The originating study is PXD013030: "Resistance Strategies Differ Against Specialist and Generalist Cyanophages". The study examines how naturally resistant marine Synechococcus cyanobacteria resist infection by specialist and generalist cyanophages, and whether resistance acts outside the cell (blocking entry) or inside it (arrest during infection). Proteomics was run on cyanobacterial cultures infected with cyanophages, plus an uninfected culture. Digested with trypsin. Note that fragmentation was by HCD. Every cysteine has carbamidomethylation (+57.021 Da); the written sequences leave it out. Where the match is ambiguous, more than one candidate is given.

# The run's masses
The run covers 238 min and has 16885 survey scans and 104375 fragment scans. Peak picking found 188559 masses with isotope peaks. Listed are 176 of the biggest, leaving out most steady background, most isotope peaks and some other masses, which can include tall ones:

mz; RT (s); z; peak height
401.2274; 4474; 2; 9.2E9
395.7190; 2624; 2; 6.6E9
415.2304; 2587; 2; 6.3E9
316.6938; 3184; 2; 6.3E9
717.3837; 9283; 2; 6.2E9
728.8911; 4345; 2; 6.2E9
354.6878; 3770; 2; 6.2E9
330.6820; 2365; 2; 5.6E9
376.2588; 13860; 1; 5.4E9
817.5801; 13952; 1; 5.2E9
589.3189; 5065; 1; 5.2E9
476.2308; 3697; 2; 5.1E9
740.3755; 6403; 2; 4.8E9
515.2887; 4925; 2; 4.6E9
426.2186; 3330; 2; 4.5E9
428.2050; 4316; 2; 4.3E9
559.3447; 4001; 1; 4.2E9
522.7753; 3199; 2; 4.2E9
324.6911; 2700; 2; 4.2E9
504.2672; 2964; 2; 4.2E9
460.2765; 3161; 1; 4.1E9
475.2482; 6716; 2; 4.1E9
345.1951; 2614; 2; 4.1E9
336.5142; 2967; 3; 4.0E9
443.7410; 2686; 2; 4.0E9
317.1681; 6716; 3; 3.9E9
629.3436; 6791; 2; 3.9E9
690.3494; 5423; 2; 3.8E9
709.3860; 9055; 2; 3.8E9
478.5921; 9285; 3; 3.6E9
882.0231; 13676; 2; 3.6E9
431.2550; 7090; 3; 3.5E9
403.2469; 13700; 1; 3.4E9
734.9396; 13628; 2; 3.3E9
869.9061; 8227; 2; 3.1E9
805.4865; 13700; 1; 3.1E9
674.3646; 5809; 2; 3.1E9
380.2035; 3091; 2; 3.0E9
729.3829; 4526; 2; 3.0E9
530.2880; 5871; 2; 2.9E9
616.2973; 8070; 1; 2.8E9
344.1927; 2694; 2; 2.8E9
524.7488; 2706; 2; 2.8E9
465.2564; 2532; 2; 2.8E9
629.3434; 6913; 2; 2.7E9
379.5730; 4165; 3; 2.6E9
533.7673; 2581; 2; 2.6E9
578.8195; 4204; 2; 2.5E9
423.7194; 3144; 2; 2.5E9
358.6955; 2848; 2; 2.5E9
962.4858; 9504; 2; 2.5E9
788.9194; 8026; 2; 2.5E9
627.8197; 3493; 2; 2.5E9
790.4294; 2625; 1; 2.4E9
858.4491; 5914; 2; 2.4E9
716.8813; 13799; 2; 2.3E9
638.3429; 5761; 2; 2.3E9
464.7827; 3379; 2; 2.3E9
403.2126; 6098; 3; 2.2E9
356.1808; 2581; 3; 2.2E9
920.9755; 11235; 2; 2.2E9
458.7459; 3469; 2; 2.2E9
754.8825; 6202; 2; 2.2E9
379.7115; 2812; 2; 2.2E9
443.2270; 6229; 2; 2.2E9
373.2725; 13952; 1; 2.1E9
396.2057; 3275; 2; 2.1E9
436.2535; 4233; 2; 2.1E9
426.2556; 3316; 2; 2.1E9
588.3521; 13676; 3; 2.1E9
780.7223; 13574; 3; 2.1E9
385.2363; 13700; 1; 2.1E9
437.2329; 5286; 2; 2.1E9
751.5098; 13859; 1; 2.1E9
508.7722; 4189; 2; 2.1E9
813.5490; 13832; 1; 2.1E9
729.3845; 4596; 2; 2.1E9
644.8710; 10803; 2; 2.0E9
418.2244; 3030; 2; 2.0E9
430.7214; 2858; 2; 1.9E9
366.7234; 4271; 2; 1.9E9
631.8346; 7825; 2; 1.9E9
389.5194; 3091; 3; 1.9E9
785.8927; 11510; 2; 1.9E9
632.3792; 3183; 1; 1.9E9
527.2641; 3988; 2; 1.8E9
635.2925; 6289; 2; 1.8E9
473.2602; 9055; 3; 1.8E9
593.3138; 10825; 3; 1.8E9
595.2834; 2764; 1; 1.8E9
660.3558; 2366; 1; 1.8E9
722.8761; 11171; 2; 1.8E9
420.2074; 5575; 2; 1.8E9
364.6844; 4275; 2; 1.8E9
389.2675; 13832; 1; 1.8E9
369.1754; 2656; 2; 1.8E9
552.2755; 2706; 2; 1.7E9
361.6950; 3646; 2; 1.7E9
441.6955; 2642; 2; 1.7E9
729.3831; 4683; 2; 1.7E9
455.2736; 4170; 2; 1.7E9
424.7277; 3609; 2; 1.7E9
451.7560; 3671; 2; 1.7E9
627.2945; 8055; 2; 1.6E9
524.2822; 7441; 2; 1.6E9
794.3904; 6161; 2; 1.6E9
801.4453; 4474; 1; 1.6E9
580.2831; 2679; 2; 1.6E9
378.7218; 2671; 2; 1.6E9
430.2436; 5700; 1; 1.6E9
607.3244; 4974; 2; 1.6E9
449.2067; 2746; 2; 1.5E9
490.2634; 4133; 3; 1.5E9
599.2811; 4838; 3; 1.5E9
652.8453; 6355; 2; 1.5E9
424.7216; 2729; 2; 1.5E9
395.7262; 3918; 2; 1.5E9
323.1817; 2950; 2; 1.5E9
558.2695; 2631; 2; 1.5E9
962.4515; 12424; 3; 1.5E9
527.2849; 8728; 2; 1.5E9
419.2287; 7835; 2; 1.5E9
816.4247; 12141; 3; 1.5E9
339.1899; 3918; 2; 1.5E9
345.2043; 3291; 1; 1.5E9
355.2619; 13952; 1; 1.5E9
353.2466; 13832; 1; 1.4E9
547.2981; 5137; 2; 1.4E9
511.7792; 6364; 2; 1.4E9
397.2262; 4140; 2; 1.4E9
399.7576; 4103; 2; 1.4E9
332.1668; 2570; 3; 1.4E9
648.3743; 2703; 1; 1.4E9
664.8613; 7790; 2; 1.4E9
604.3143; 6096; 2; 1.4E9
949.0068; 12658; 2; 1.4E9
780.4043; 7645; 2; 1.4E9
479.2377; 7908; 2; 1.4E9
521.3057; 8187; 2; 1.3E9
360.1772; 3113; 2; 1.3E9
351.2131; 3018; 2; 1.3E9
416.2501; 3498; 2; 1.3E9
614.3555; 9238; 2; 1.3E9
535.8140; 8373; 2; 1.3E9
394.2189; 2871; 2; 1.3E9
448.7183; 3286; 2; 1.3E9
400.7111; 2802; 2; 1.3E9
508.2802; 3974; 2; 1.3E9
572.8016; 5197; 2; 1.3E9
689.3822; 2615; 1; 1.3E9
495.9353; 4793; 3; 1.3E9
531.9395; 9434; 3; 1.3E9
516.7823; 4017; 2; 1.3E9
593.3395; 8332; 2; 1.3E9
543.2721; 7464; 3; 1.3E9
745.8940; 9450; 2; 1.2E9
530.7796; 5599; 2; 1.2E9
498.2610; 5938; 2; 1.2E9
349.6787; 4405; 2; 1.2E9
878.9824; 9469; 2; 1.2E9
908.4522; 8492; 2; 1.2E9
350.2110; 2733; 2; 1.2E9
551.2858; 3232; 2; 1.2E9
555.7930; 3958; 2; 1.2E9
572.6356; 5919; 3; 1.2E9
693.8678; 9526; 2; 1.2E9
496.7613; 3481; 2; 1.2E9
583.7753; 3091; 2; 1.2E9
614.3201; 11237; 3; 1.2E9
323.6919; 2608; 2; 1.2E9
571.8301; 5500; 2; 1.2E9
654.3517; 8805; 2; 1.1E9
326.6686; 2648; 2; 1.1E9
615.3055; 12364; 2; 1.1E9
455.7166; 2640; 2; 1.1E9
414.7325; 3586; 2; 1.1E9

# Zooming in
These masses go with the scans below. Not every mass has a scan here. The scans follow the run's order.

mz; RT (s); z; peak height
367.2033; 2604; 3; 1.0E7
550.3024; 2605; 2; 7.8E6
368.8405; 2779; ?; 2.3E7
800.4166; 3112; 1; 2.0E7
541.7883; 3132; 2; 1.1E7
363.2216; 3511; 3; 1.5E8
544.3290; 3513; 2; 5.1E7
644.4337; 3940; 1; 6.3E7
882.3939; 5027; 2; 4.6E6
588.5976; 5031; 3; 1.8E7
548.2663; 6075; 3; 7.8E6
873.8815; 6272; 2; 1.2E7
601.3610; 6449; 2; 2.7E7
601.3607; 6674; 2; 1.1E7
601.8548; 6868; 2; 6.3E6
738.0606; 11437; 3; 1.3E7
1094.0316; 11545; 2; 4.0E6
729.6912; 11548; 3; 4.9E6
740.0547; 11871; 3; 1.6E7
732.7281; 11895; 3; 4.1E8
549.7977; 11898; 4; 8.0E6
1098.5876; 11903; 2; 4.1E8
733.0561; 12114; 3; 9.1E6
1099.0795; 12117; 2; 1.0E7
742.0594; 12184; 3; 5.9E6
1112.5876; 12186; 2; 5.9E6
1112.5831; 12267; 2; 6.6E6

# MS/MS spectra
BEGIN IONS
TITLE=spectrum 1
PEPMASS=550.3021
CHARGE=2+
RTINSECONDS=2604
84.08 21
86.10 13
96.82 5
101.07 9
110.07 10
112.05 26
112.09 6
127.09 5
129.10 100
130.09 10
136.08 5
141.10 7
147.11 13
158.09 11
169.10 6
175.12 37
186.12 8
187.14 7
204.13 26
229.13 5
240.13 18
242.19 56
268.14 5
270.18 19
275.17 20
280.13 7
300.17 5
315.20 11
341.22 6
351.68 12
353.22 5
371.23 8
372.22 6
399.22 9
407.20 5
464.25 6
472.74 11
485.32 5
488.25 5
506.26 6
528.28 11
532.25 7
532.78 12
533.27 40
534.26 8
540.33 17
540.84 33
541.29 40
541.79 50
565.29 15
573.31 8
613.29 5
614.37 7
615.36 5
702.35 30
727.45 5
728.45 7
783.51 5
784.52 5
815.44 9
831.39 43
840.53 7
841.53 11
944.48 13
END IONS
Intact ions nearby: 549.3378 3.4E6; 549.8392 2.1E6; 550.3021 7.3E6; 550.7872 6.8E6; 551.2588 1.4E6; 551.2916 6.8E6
Interpreted peaks:
175.12  y1 +R
573.31  y5
702.35  y6 +E
351.68  y6^2+
815.44  y7 +L
158.09  y1-NH3
229.13  y2-NH3
268.14  b2-NH3
101.07  a1
541.79  prec-NH3^2+
86.10  Imm-L/I
112.09  Imm-R-NH3
Best hit: QRLEAQQAR, 99%

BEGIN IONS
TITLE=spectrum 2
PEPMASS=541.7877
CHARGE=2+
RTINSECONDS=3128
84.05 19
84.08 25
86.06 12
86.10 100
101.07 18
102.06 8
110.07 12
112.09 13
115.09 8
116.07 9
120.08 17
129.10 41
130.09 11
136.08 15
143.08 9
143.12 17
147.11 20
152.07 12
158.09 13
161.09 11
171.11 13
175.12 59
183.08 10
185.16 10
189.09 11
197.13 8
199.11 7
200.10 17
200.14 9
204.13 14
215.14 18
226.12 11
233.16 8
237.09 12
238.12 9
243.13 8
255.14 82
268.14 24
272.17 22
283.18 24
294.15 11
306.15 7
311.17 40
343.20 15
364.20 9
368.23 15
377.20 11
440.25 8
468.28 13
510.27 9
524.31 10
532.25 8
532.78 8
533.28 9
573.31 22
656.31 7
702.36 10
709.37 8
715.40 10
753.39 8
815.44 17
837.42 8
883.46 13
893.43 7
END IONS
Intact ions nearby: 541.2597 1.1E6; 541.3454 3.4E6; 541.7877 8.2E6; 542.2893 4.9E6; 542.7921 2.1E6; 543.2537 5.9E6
Compared with scan 1, this peptide measures about 17.03 Da lighter. Recurring here: scan 1's y1, y5, y6 and y7.
Interpreted peaks:
175.12  y1 +R
573.31  y5
702.36  y6 +E
815.44  y7 +L
268.14  b2 +[Gln->pyro-Glu]-QR
510.27  b4 +LE
709.37  b6 +AQ
837.42  b7 +Q
158.09  y1-NH3
364.20  b3-NH3
84.05  a1
532.78  prec-H2O^2+
533.28  prec-NH3^2+
86.10  Imm-L/I
101.07  Imm-Q
102.06  Imm-E
112.09  Imm-R-NH3
Best hit: [Gln->pyro-Glu]-QRLEAQQAR, 99%

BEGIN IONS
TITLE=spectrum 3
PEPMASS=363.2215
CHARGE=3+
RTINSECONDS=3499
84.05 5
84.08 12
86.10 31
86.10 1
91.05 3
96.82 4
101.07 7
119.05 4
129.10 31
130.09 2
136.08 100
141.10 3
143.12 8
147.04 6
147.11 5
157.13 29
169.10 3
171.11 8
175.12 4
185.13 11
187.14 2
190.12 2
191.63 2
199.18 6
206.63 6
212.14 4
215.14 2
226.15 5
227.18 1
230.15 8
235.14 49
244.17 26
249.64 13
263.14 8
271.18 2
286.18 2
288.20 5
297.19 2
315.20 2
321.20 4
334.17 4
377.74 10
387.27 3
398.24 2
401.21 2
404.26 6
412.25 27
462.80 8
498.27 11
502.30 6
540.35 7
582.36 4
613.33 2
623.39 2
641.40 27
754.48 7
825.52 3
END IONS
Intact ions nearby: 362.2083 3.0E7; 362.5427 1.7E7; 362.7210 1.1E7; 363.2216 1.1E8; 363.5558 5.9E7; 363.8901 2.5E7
Interpreted peaks:
147.11  y1 +K
244.17  y2 +P
315.20  y3 +A
412.25  y4 +P
206.63  y4^2+
540.35  y5 +K
641.40  y6 +T
321.20  y6^2+
754.48  y7 +L
377.74  y7^2+
825.52  y8 +A
462.80  y9^2+ +V
263.14  b2 +YV
334.17  b3 +A
129.10  y1-H2O
130.09  y1-NH3
226.15  y2-H2O
297.19  y3-H2O
623.39  y6-H2O
404.26  y8-H2O^2+
235.14  a2
141.10  int. PA-CO
143.12  int. VA-CO
157.13  int. AL-CO
169.10  int. PA
171.11  int. VA
185.13  int. AL
187.14  int. LT-CO
212.14  int. TK-H2O
215.14  int. LT
230.15  int. TK
286.18  int. ALT
398.24  int. TKPA
84.08  Imm-K-NH3
86.10  Imm-L/I
136.08  Imm-Y
Best hit: YVALTKPAPK, 99%

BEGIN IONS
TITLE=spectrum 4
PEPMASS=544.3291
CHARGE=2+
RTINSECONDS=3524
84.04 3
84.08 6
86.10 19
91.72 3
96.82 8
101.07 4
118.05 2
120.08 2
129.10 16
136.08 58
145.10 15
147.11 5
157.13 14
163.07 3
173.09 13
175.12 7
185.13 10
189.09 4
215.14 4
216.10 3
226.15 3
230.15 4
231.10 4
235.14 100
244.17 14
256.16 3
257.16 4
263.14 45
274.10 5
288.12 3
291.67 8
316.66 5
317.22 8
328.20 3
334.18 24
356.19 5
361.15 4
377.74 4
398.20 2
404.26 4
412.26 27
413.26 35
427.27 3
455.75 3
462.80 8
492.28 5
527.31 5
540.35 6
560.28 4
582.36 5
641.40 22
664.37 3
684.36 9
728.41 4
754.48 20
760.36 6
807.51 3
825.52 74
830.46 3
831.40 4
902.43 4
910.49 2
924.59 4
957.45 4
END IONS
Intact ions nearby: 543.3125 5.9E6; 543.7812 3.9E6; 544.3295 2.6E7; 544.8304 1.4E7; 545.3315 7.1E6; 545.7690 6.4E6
The same neutral mass as scan 3, in a different charge state and at about the same time. Shared peaks include scan 3's y2, y4, y5, y6, y7, y7^2+, y8 and y9^2+.
Interpreted peaks:
147.11  y1 +K
244.17  y2 +P
412.26  y4 +PA
540.35  y5 +K
641.40  y6 +T
754.48  y7 +L
377.74  y7^2+
825.52  y8 +A
413.26  y8^2+
924.59  y9 +V
462.80  y9^2+
263.14  b2 +YV
334.18  b3 +A
129.10  y1-H2O
226.15  y2-H2O
807.51  y8-H2O
404.26  y8-H2O^2+
235.14  a2
157.13  int. AL-CO
185.13  int. AL
215.14  int. LT
230.15  int. TK
84.08  Imm-K-NH3
86.10  Imm-L/I
136.08  Imm-Y
Best hit: YVALTKPAPK, 99%

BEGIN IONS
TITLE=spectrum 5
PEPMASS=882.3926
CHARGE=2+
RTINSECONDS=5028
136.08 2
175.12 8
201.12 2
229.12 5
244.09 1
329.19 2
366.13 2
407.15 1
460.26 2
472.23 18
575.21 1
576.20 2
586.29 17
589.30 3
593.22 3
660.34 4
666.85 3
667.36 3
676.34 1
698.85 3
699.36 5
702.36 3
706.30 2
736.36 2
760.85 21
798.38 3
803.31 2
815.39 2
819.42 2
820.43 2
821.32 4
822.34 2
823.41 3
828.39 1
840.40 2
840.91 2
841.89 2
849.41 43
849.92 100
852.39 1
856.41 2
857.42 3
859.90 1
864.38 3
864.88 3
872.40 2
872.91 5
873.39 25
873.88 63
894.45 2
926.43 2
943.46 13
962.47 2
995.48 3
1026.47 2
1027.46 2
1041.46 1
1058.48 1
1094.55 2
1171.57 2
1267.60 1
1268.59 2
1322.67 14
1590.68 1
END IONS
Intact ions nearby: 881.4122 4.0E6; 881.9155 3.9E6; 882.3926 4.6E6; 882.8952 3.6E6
Interpreted peaks:
175.12  y1 +R
460.26  y3 +RE
589.30  y4 +E
815.39  y6 +PE
943.46  y8 +GA
472.23  y8^2+
1058.48  y9 +D
1171.57  y10 +I
586.29  y10^2+
760.85  y13^2+ +YAD
244.09  b2 +QD
407.15  b3 +Y
593.22  b5 +AD
706.30  b6 +I
821.32  b7 +D
798.38  y6-NH3
926.43  y8-NH3
1041.46  y9-NH3
1268.59  y11-H2O
575.21  b5-H2O
576.20  b5-NH3
803.31  b7-H2O
873.39  prec-H2O^2+
873.88  prec-NH3^2+
201.12  int. DI-CO
229.12  int. DI
136.08  Imm-Y
Best hit: QDYADIDGAPEERER, 99%

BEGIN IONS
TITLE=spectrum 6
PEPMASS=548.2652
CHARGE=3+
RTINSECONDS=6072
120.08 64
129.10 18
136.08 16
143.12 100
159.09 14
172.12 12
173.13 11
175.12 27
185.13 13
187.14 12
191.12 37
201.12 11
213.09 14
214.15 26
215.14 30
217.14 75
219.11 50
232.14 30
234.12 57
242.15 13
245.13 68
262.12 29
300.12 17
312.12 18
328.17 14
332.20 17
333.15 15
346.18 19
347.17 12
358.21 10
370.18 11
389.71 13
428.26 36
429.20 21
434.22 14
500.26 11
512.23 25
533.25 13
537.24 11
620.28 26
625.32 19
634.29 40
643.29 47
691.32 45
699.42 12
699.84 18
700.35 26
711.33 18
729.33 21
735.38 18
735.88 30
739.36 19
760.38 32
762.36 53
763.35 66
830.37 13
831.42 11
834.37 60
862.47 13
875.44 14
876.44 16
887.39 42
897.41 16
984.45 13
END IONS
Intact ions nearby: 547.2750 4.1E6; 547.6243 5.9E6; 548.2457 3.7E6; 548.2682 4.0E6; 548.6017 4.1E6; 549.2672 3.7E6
Interpreted peaks:
175.12  y1 +R
500.26  y4 +SHT
729.33  y7 +GGD
830.37  y8 +T
887.39  y9 +G
537.24  y11^2+ +SV
643.29  y13^2+ +PD
429.20  y13^3+
245.13  b2 +ML
358.21  b3 +L
634.29  y13-H2O^2+
691.32  y14-NH3^2+
217.14  a2
300.12  int. PDS
Best hit: MLLPDSVGTGGDSHTR, 99%
Apparently also in the isolation window: AFIAAADVCR [z=2] - b2 219.11, b3 332.20, y3 434.22, y5 620.28, y7 762.36, y8 875.44

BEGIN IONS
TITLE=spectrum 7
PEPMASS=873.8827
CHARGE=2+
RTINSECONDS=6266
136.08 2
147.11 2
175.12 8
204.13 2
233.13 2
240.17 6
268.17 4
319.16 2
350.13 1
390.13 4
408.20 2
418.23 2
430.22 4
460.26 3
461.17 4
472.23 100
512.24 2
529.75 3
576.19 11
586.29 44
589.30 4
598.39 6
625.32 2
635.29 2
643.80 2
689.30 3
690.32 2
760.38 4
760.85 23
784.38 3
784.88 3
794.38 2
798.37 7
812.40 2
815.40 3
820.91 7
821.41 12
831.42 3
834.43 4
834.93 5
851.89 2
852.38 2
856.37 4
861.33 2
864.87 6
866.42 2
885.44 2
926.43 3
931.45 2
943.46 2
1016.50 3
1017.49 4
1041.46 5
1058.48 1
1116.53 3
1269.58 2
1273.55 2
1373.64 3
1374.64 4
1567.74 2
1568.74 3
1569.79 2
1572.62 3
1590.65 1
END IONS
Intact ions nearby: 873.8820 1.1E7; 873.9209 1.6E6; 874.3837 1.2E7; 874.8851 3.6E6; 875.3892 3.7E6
Relative to scan 5, the neutral mass is about 17.02 Da lighter. Recurring here: that scan's y3, y4, y6, y8, y8^2+, y9, y10^2+ and y13^2+. Moved by the same mass: scan 5's b3 to 390.13, b5 to 576.19.
Interpreted peaks:
175.12  y1 +R
460.26  y3 +RE
589.30  y4 +E
815.40  y6 +PE
943.46  y8 +GA
472.23  y8^2+
1058.48  y9 +D
529.75  y9^2+
586.29  y10^2+ +I
643.80  y11^2+ +D
760.85  y13^2+ +YA
390.13  b3 +[Gln->pyro-Glu]-QDY
461.17  b4 +A
576.19  b5 +D
861.33  b8 +IDG
798.37  y6-NH3
926.43  y8-NH3
1041.46  y9-NH3
1269.58  y11-NH3
635.29  y11-NH3^2+
350.13  int. DYA
136.08  Imm-Y
Best hit: [Gln->pyro-Glu]-QDYADIDGAPEERER, 99%

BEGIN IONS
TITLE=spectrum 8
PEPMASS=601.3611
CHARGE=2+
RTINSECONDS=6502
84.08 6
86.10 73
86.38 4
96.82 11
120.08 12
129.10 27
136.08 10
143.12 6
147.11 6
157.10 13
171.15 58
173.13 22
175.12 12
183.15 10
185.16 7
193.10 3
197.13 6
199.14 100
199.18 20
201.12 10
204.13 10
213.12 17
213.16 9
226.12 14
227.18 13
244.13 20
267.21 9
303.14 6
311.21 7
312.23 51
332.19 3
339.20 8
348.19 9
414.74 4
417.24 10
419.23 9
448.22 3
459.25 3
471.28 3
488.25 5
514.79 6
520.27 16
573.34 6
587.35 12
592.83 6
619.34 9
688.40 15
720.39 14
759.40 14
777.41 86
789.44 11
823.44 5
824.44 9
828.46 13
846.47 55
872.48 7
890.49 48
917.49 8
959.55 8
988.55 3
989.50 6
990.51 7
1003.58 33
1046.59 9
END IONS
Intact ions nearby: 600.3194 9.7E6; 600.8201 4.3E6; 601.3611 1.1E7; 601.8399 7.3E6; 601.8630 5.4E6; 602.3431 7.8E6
Interpreted peaks:
147.11  y1 +K
348.19  y3 +NS
419.23  y4 +A
520.27  y5 +T
619.34  y6 +V
720.39  y7 +T
777.41  y8 +G
890.49  y9 +L
1003.58  y10 +I
199.14  b2 +VV
312.23  b3 +I
129.10  y1-H2O
759.40  y8-H2O
872.48  y9-H2O
171.15  a2
173.13  int. TV-CO
185.16  int. VI-CO
199.18  int. IL-CO
201.12  int. TV
213.16  int. VI
227.18  int. IL
84.08  Imm-K-NH3
86.10  Imm-L/I
Best hit: VVILGTVTANSK, 99%
Apparently also in the isolation window: GVSLGTTGIGGVGK [z=2] - b2 157.10, y2 204.13, b3 244.13, y5 417.24, y7 587.35, y8 688.40, y9 789.44, y10 846.47, y11 959.55, y12 1046.59

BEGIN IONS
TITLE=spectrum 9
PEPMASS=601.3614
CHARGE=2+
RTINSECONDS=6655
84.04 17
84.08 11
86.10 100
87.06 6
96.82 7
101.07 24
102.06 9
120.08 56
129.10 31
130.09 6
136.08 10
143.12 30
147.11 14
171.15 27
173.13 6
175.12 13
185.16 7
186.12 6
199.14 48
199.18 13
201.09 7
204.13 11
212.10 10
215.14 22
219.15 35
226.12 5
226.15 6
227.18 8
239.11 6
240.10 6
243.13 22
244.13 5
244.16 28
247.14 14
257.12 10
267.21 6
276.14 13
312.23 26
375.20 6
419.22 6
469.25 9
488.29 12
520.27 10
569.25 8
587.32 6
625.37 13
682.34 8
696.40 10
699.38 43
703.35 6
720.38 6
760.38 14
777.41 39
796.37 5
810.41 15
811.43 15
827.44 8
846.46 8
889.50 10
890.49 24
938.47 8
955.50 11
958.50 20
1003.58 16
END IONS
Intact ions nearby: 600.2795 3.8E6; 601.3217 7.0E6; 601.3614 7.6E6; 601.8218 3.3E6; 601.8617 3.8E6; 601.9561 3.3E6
The same precursor as scan 8, but 3 min later. Shared peaks include that scan's b3, y1, y4, y5, y7, y8, y9 and y10.
Interpreted peaks:
147.11  y1 +K
419.22  y4 +ANS
520.27  y5 +T
720.38  y7 +TV
777.41  y8 +G
890.49  y9 +L
1003.58  y10 +I
199.14  b2 +VV
312.23  b3 +I
129.10  y1-H2O
130.09  y1-NH3
760.38  y8-NH3
171.15  a2
84.08  Imm-K-NH3
86.10  Imm-L/I
87.06  Imm-N
Best hit: VVILGTVTANSK, 99%

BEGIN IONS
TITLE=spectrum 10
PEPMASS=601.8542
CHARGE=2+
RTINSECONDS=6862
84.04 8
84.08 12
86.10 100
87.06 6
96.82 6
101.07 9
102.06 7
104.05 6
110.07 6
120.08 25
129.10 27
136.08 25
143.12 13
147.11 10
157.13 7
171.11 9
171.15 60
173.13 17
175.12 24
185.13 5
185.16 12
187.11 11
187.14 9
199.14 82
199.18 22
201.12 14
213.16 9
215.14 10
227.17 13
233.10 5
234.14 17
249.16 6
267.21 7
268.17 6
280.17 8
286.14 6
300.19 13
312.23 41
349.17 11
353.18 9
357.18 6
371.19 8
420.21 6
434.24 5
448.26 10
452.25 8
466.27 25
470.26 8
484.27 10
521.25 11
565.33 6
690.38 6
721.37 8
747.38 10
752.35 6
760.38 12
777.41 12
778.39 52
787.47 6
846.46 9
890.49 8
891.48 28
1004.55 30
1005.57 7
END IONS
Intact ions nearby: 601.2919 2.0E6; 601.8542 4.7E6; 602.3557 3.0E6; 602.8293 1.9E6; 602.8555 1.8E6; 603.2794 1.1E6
Against scan 9, this peptide measures about 0.99 Da heavier. The peaks in common include scan 9's b2, b3 and y1. Shifted by that mass: scan 9's y4 to 420.21, y5 to 521.25, y7 to 721.37, y8 to 778.39, y9 to 891.48.
Interpreted peaks:
147.11  y1 +K
234.14  y2 +S
349.17  y3 +N[Deamidated]
420.21  y4 +A
521.25  y5 +T
721.37  y7 +TV
778.39  y8 +G
891.48  y9 +L
1004.55  y10 +I
199.14  b2 +VV
312.23  b3 +I
129.10  y1-H2O
760.38  y8-H2O
171.15  a2
143.12  int. LG-CO
171.11  int. LG
173.13  int. TV-CO
185.16  int. VI-CO
199.18  int. IL-CO
201.12  int. TV
213.16  int. VI
227.17  int. IL
84.08  Imm-K-NH3
86.10  Imm-L/I
Best hit: VVILGTVTAN[Deamidated]SK, 99%

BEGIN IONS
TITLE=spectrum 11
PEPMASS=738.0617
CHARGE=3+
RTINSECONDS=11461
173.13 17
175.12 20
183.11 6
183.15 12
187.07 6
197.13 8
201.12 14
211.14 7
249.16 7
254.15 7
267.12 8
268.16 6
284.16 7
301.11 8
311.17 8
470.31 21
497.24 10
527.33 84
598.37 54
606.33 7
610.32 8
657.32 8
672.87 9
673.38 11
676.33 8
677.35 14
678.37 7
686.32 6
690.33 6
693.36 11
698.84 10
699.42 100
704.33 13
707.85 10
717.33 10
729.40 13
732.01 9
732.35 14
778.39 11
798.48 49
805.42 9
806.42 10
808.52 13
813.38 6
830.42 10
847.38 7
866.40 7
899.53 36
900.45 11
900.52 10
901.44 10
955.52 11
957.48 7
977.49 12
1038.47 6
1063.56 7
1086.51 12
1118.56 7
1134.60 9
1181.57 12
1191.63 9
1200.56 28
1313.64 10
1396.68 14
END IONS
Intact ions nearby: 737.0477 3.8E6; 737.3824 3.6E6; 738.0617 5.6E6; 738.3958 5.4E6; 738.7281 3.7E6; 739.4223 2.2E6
Interpreted peaks: no ion series assigned
Best hit: not identified

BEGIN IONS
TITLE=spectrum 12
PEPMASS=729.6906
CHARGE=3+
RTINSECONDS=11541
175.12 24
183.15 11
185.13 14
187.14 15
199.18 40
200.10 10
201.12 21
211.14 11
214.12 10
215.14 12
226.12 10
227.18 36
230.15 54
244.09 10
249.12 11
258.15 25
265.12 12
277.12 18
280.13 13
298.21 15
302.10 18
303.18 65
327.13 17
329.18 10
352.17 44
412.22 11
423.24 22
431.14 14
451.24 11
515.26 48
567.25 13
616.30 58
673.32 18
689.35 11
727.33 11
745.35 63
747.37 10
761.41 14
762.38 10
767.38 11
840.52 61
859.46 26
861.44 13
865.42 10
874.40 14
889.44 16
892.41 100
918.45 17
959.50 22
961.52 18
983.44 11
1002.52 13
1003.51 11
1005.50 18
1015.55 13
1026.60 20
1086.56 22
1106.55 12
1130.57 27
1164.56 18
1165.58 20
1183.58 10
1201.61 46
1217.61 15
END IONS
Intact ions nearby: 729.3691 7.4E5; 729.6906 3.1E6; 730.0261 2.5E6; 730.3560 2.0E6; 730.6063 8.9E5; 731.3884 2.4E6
Interpreted peaks:
175.12  y1 +R
303.18  y2 +Q
515.26  y4 +PD
616.30  y5 +T
745.35  y6 +E
892.41  y7 +F
1005.50  y8 +I
1106.55  y9 +T
227.18  b2 +LL
298.21  b3 +A
861.44  b8
918.45  b9 +G
874.40  y7-H2O
1164.56  b11-H2O
199.18  a2
185.13  int. LA
187.14  int. TI-CO
215.14  int. TI
244.09  int. DQ
249.12  int. FE-CO
265.12  int. YT
277.12  int. FE
Best hit: LLAYGEDVGYTIFETPDQR, 99%
Apparently also in the isolation window: DGEEWPLQLELK [z=2] - b3 302.10, b4 431.14, y7 840.52, y8 1026.60

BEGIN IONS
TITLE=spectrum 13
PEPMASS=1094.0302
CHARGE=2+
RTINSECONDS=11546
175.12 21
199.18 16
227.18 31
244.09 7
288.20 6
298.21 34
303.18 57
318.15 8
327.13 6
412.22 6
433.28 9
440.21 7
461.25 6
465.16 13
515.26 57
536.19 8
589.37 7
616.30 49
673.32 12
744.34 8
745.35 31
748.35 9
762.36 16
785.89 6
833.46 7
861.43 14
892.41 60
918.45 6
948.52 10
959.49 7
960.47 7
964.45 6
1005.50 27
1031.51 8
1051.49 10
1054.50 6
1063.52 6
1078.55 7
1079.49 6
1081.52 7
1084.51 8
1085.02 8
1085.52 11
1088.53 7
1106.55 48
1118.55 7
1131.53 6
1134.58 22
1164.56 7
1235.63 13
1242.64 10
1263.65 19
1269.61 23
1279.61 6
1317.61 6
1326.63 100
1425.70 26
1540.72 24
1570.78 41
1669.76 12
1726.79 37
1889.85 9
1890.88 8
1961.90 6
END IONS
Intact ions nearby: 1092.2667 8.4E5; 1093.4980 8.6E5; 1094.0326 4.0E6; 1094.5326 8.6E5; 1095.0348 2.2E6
The same neutral mass as scan 12, at another charge and at about the same time. Shared peaks include that scan's y1, y2, y4, y5, y6, y7, y8 and y9.
Interpreted peaks:
175.12  y1 +R
303.18  y2 +Q
515.26  y4 +PD
616.30  y5 +T
745.35  y6 +E
892.41  y7 +F
1005.50  y8 +I
1106.55  y9 +T
1269.61  y10 +Y
1326.63  y11 +G
1425.70  y12 +V
1540.72  y13 +D
1669.76  y14 +E
1726.79  y15 +G
1889.85  y16 +Y
227.18  b2 +LL
298.21  b3 +A
762.36  b7
861.43  b8 +V
918.45  b9 +G
1081.52  b10 +Y
1088.53  y9-H2O
1063.52  b10-H2O
1164.56  b11-H2O
199.18  a2
1085.02  prec-H2O^2+
1085.52  prec-NH3^2+
244.09  int. DQ
465.16  int. YGED
Best hit: LLAYGEDVGYTIFETPDQR, 99%

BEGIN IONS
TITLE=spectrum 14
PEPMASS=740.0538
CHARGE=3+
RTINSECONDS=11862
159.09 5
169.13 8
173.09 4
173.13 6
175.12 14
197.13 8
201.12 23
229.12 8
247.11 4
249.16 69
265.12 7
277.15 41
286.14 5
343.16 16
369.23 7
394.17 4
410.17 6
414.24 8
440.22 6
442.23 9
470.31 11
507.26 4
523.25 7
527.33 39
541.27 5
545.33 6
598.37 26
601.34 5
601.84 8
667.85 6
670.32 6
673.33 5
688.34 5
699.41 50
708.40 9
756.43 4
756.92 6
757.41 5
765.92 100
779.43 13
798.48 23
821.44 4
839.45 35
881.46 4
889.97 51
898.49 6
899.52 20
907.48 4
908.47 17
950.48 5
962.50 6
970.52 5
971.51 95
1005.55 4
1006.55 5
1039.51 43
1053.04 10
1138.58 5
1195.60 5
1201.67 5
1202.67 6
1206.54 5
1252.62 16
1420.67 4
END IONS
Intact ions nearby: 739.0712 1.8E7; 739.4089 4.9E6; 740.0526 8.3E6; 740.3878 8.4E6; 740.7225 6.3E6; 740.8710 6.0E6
Interpreted peaks:
175.12  y1 +R
470.31  y4 +PVV
527.33  y5 +G
598.37  y6 +A
699.41  y7 +T
798.48  y8 +V
667.85  y13^2+
765.92  y15^2+ +PV
839.45  y16^2+ +F
889.97  y17^2+ +T
971.51  y18^2+ +Y
1053.04  y19^2+ +Y
277.15  b2 +LY
440.22  b3 +Y
541.27  b4 +T
688.34  b5 +F
1206.54  b10
1420.67  b12 +LT
756.92  y15-H2O^2+
757.41  y15-NH3^2+
881.46  y17-NH3^2+
962.50  y18-H2O^2+
523.25  b4-H2O
670.32  b5-H2O
249.16  a2
169.13  int. PV-CO
173.09  int. TA
173.13  int. TV-CO
197.13  int. PV
201.12  int. TV
247.11  int. YT-H2O
265.12  int. YT
Best hit: LYYTFPVGENLTVTAGPVVR plus a sodium ion in place of a proton (+21.982 Da), site not determined, 90%

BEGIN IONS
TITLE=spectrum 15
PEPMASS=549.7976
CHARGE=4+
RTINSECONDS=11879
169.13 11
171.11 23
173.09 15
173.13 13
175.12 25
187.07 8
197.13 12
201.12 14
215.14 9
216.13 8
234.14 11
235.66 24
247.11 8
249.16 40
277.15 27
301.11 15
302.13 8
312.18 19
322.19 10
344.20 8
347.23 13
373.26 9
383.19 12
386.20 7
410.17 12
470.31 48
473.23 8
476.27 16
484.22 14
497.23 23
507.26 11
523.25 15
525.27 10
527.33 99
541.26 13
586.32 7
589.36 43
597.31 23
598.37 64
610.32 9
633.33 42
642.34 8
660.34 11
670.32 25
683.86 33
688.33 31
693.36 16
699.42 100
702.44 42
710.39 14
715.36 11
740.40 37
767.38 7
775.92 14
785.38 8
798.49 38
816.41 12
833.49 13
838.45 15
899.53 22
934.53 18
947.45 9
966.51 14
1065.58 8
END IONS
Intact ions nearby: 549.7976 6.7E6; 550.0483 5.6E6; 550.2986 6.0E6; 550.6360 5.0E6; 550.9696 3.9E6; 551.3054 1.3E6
Compared with scan 14, the neutral mass is about 21.98 Da lighter. The peaks in common include scan 14's b4, b5, y1, y4, y5, y6, y7 and y8.
Interpreted peaks:
175.12  y1 +R
373.26  y3 +VV
470.31  y4 +P
235.66  y4^2+
527.33  y5 +G
598.37  y6 +A
699.42  y7 +T
798.49  y8 +V
899.53  y9 +T
277.15  b2 +LY
541.26  b4 +YT
688.33  b5 +F
785.38  b6 +P
523.25  b4-H2O
670.32  b5-H2O
249.16  a2
660.34  a5
169.13  int. PV-CO
173.09  int. TA
173.13  int. TV-CO
187.07  int. GE
197.13  int. PV
201.12  int. TV
215.14  int. LT
301.11  int. GEN
344.20  int. FPV
383.19  int. PVGE
497.23  int. PVGEN
610.32  int. PVGENL
Best hit: LYYTFPVGENLTVTAGPVVR, 99%
Apparently also in the isolation window: SKEQIETMLLELSK [z=3] - b2 216.13, y2 234.14, y3 347.23, b4 473.23, y4 476.27, b5 586.32, y5 589.36, y6 702.44, b6 715.36, b7 816.41, y8 934.53, b8 947.45

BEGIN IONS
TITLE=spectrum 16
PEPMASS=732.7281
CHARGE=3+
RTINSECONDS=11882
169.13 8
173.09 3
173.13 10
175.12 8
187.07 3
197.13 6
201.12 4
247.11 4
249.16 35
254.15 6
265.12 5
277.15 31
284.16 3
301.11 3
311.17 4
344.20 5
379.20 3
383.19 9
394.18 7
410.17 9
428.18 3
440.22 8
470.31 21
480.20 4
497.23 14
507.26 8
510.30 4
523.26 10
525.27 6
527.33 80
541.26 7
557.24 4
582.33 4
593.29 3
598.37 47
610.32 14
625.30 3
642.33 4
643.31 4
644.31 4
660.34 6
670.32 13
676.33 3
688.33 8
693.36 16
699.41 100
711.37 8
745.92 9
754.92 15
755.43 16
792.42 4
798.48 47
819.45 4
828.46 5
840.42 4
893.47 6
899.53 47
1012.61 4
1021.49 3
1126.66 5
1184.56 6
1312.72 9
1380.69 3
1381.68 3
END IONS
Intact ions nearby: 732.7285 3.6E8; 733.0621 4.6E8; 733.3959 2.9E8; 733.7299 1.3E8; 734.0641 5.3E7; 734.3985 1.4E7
Same neutral mass as scan 15, at another charge and at about the same time. Shared peaks include scan 15's b5, y1, y4, y5, y6, y7, y8 and y9.
Interpreted peaks:
175.12  y1 +R
470.31  y4 +PVV
527.33  y5 +G
598.37  y6 +A
699.41  y7 +T
798.48  y8 +V
899.53  y9 +T
1012.61  y10 +L
1126.66  y11 +N
1312.72  y13 +GE
754.92  y15^2+ +PV
828.46  y16^2+ +F
277.15  b2 +LY
440.22  b3 +Y
541.26  b4 +T
688.33  b5 +F
1184.56  b10
510.30  y5-NH3
745.92  y15-H2O^2+
819.45  y16-H2O^2+
523.26  b4-H2O
670.32  b5-H2O
249.16  a2
660.34  a5
169.13  int. PV-CO
173.09  int. TA
173.13  int. TV-CO
187.07  int. GE
197.13  int. PV
201.12  int. TV
247.11  int. YT-H2O
254.15  int. PVG
265.12  int. YT
301.11  int. GEN
344.20  int. FPV
383.19  int. PVGE
497.23  int. PVGEN
610.32  int. PVGENL
755.43  y15^2+ isotope
Best hit: LYYTFPVGENLTVTAGPVVR, 99%

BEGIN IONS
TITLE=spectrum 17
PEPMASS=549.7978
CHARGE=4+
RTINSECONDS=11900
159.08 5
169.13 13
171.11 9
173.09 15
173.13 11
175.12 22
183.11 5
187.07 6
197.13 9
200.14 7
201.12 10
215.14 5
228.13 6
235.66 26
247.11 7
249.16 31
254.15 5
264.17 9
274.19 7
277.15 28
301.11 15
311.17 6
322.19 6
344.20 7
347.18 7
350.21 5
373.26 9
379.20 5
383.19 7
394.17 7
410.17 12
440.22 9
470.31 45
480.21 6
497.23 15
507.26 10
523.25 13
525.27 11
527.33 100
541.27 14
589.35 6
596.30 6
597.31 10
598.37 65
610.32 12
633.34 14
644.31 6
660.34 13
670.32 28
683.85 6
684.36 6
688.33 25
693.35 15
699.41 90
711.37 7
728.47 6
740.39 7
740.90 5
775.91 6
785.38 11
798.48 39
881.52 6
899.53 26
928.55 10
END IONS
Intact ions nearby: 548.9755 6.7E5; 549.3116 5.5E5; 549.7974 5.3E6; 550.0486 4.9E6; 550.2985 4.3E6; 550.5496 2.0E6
The same neutral mass as scan 16, in a different charge state and at about the same time. The peaks in common include that scan's b5, y1, y4, y5, y6, y7, y8 and y9.
Interpreted peaks:
175.12  y1 +R
274.19  y2 +V
373.26  y3 +V
470.31  y4 +P
235.66  y4^2+
527.33  y5 +G
264.17  y5^2+
598.37  y6 +A
699.41  y7 +T
350.21  y7^2+
798.48  y8 +V
899.53  y9 +T
277.15  b2 +LY
440.22  b3 +Y
541.27  b4 +T
688.33  b5 +F
785.38  b6 +P
881.52  y9-H2O
523.25  b4-H2O
670.32  b5-H2O
249.16  a2
660.34  a5
159.08  int. GE-CO
169.13  int. PV-CO
173.09  int. TA
173.13  int. TV-CO
183.11  int. TV-H2O
187.07  int. GE
197.13  int. PV
200.14  int. NL-CO
201.12  int. TV
215.14  int. LT
228.13  int. NL
254.15  int. PVG
301.11  int. GEN
344.20  int. FPV
383.19  int. PVGE
610.32  int. PVGENL
Best hit: LYYTFPVGENLTVTAGPVVR, 99%

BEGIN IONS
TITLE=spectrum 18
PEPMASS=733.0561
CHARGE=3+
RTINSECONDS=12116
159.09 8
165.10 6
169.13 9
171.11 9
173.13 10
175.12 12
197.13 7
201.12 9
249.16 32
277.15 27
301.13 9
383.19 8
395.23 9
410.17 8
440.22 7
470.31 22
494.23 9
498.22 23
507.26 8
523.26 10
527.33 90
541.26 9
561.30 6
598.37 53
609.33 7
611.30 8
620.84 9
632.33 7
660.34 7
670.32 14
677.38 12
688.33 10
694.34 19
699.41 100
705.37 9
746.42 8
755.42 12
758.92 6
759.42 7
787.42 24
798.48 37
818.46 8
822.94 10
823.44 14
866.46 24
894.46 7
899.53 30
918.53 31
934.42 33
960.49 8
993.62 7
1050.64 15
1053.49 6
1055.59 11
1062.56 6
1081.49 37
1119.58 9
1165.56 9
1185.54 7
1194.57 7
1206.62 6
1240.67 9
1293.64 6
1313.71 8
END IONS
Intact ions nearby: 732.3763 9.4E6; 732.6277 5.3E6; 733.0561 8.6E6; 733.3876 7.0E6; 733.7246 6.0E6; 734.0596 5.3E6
Relative to scan 16, the neutral mass is about 0.98 Da heavier. Recurring here: scan 16's b5, y1, y4, y5, y6, y7, y8 and y9. Shifted by that mass, divided by the ion's charge: that scan's b10 to 1185.54, y13 to 1313.71, y15^2+ to 755.42.
Interpreted peaks:
175.12  y1 +R
470.31  y4 +PVV
527.33  y5 +G
598.37  y6 +A
699.41  y7 +T
798.48  y8 +V
899.53  y9 +T
1313.71  y13
755.42  y15^2+ +PV
277.15  b2 +LY
440.22  b3 +Y
688.33  b5 +TF
1185.54  b10
523.26  b4-H2O
670.32  b5-H2O
249.16  a2
660.34  a5
169.13  int. PV-CO
173.13  int. TV-CO
197.13  int. PV
201.12  int. TV
383.19  int. PVGE
498.22  int. PVGEN[Deamidated]
611.30  int. PVGEN[Deamidated]L
Best hit: LYYTFPVGEN[Deamidated]LTVTAGPVVR, 90%

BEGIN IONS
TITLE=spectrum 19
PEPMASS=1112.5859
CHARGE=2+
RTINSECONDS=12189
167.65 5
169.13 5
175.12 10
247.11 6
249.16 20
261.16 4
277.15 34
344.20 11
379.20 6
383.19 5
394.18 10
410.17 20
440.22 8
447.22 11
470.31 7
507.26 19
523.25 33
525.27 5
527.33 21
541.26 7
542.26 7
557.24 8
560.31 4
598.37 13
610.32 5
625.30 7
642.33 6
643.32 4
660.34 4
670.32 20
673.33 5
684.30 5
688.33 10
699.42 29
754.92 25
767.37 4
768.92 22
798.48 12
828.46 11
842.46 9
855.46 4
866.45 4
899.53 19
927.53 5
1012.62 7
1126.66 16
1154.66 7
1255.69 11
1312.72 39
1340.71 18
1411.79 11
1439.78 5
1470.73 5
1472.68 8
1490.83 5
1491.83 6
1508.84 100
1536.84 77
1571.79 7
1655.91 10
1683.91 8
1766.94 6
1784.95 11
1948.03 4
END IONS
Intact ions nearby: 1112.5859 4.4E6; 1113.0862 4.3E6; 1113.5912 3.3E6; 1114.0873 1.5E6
Interpreted peaks: no ion series assigned
Best hit: none found

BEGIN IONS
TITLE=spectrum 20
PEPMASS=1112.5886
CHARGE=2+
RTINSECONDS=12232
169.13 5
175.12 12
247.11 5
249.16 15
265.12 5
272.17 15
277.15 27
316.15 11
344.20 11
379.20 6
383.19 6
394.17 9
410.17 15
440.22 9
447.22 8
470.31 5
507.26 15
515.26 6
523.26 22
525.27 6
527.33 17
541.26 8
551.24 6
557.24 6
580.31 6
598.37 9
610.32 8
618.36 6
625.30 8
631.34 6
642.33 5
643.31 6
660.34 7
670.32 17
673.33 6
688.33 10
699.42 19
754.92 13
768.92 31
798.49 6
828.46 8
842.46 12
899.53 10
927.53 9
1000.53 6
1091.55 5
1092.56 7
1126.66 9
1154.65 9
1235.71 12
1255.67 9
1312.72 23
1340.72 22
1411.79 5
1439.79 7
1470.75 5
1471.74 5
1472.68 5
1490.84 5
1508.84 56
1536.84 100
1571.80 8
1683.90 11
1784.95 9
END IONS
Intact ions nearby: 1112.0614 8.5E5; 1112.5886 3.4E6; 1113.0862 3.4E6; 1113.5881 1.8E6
Relative to scan 16, this peptide measures about 28.00 Da heavier. Recurring here: that scan's b4, b5, y1, y4, y5, y6, y7 and y8. Moved by the same mass, divided by the ion's charge: that scan's y9 to 927.53, y11 to 1154.65, y13 to 1340.72, y15^2+ to 768.92, y16^2+ to 842.46.
Interpreted peaks:
175.12  y1 +R
470.31  y4 +PVV
527.33  y5 +G
598.37  y6 +A
699.42  y7 +T
798.49  y8 +V
927.53  y9 +T[Formyl]
1154.65  y11 +NL
1340.72  y13 +GE
1439.79  y14 +V
1536.84  y15 +P
768.92  y15^2+
1683.90  y16 +F
842.46  y16^2+
1784.95  y17 +T
277.15  b2 +LY
440.22  b3 +Y
541.26  b4 +T
688.33  b5 +F
523.26  b4-H2O
670.32  b5-H2O
249.16  a2
660.34  a5
247.11  int. YT-H2O
265.12  int. YT
344.20  int. FPV
383.19  int. PVGE
610.32  int. PVGENL
Best hit: LYYTFPVGENLT[Formyl]VTAGPVVR, 80%; alternatively another sequence or form, 20%

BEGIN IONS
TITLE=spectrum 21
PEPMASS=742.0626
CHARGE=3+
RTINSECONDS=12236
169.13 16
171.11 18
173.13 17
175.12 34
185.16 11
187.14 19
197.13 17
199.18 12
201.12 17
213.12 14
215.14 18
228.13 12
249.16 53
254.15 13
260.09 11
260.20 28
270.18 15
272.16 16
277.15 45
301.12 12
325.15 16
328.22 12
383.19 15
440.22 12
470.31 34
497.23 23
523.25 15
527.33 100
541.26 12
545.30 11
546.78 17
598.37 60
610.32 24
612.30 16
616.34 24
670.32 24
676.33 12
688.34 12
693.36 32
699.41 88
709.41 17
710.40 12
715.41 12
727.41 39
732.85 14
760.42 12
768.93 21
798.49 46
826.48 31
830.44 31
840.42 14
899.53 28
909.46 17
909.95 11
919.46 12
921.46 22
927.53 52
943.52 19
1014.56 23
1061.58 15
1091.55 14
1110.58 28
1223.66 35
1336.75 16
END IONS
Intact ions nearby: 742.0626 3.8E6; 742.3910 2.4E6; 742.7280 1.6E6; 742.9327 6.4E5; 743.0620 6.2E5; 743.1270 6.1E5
Relative to scan 16, the neutral mass is about 28.00 Da heavier. The peaks in common include scan 16's b4, b5, y1, y4, y5, y6, y7 and y8. Moved by the same mass, divided by the ion's charge: scan 16's y9 to 927.53, y15^2+ to 768.93.
Interpreted peaks:
175.12  y1 +R
470.31  y4 +PVV
527.33  y5 +G
598.37  y6 +A
699.41  y7 +T
798.49  y8 +V
927.53  y9 +T[Formyl]
768.93  y15^2+
277.15  b2 +LY
440.22  b3 +Y
541.26  b4 +T
688.34  b5 +F
760.42  y15-NH3^2+
523.25  b4-H2O
670.32  b5-H2O
249.16  a2
169.13  int. PV-CO
173.13  int. VT-CO
197.13  int. PV
201.12  int. VT
228.13  int. NL
254.15  int. PVG
272.16  int. VTA
383.19  int. PVGE
497.23  int. PVGEN
610.32  int. PVGENL
Best hit: LYYTFPVGENLT[Formyl]VTAGPVVR, 75%; alternatively LYYTFPVGENLTVT[Formyl]AGPVVR, 15%

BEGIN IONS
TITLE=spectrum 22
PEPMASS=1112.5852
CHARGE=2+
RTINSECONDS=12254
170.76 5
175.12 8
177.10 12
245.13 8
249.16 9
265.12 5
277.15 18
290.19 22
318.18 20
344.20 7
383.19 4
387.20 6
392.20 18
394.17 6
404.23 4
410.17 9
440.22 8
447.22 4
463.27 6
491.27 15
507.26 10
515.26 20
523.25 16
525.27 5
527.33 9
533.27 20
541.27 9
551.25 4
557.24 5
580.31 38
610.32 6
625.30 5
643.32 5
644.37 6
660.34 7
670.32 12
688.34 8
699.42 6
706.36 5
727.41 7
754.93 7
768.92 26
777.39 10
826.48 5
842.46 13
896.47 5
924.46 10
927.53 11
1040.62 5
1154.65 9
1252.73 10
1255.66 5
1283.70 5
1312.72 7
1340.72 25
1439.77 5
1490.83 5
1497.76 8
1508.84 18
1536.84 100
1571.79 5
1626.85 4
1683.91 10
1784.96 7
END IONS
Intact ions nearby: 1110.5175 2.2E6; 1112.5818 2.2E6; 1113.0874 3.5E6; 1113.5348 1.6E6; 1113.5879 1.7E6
Relative to scan 16, the neutral mass is about 27.99 Da heavier. Shared peaks include scan 16's b2, b3, b4, b5, y1 and y5. Shifted by that mass: that scan's y7 to 727.41, y8 to 826.48, y9 to 927.53, y10 to 1040.62, y11 to 1154.65.
Interpreted peaks:
175.12  y1 +R
527.33  y5
727.41  y7 +T[Formyl]A
826.48  y8 +V
927.53  y9 +T
1040.62  y10 +L
1154.65  y11 +N
1283.70  y12 +E
1340.72  y13 +G
1439.77  y14 +V
1536.84  y15 +P
768.92  y15^2+
1683.91  y16 +F
842.46  y16^2+
1784.96  y17 +T
277.15  b2 +LY
440.22  b3 +Y
541.27  b4 +T
688.34  b5 +F
1497.76  b13
523.25  b4-H2O
670.32  b5-H2O
249.16  a2
660.34  a5
245.13  int. FP
265.12  int. YT
344.20  int. FPV
383.19  int. PVGE
610.32  int. PVGENL
Best hit: LYYTFPVGENLTVT[Formyl]AGPVVR, 85%; alternatively another sequence or form, 15%

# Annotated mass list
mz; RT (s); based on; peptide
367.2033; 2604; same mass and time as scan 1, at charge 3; QRLEAQQAR
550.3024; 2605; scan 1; QRLEAQQAR
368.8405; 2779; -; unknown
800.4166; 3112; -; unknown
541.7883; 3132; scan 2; [Gln->pyro-Glu]-QRLEAQQAR
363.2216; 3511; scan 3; YVALTKPAPK
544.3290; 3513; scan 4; YVALTKPAPK
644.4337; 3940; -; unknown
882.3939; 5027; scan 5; QDYADIDGAPEERER
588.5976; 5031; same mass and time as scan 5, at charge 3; QDYADIDGAPEERER
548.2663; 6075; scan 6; MLLPDSVGTGGDSHTR
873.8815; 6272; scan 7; [Gln->pyro-Glu]-QDYADIDGAPEERER
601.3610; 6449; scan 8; VVILGTVTANSK
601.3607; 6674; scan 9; VVILGTVTANSK
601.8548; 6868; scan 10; VVILGTVTAN[Deamidated]SK
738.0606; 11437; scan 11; unknown
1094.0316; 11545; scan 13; LLAYGEDVGYTIFETPDQR
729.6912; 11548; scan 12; LLAYGEDVGYTIFETPDQR
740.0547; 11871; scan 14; LYYTFPVGENLTVTAGPVVR plus a sodium ion in place of a proton (+21.982 Da), site not determined
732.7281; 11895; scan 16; LYYTFPVGENLTVTAGPVVR
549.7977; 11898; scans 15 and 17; LYYTFPVGENLTVTAGPVVR
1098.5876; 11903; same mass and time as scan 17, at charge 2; LYYTFPVGENLTVTAGPVVR
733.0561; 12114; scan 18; LYYTFPVGEN[Deamidated]LTVTAGPVVR
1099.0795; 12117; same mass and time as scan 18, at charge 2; LYYTFPVGEN[Deamidated]LTVTAGPVVR
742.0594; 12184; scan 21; LYYTFPVGENLT[Formyl]VTAGPVVR (site uncertain)
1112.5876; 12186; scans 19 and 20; LYYTFPVGENLT[Formyl]VTAGPVVR (uncertain)
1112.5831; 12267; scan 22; LYYTFPVGENLTVT[Formyl]AGPVVR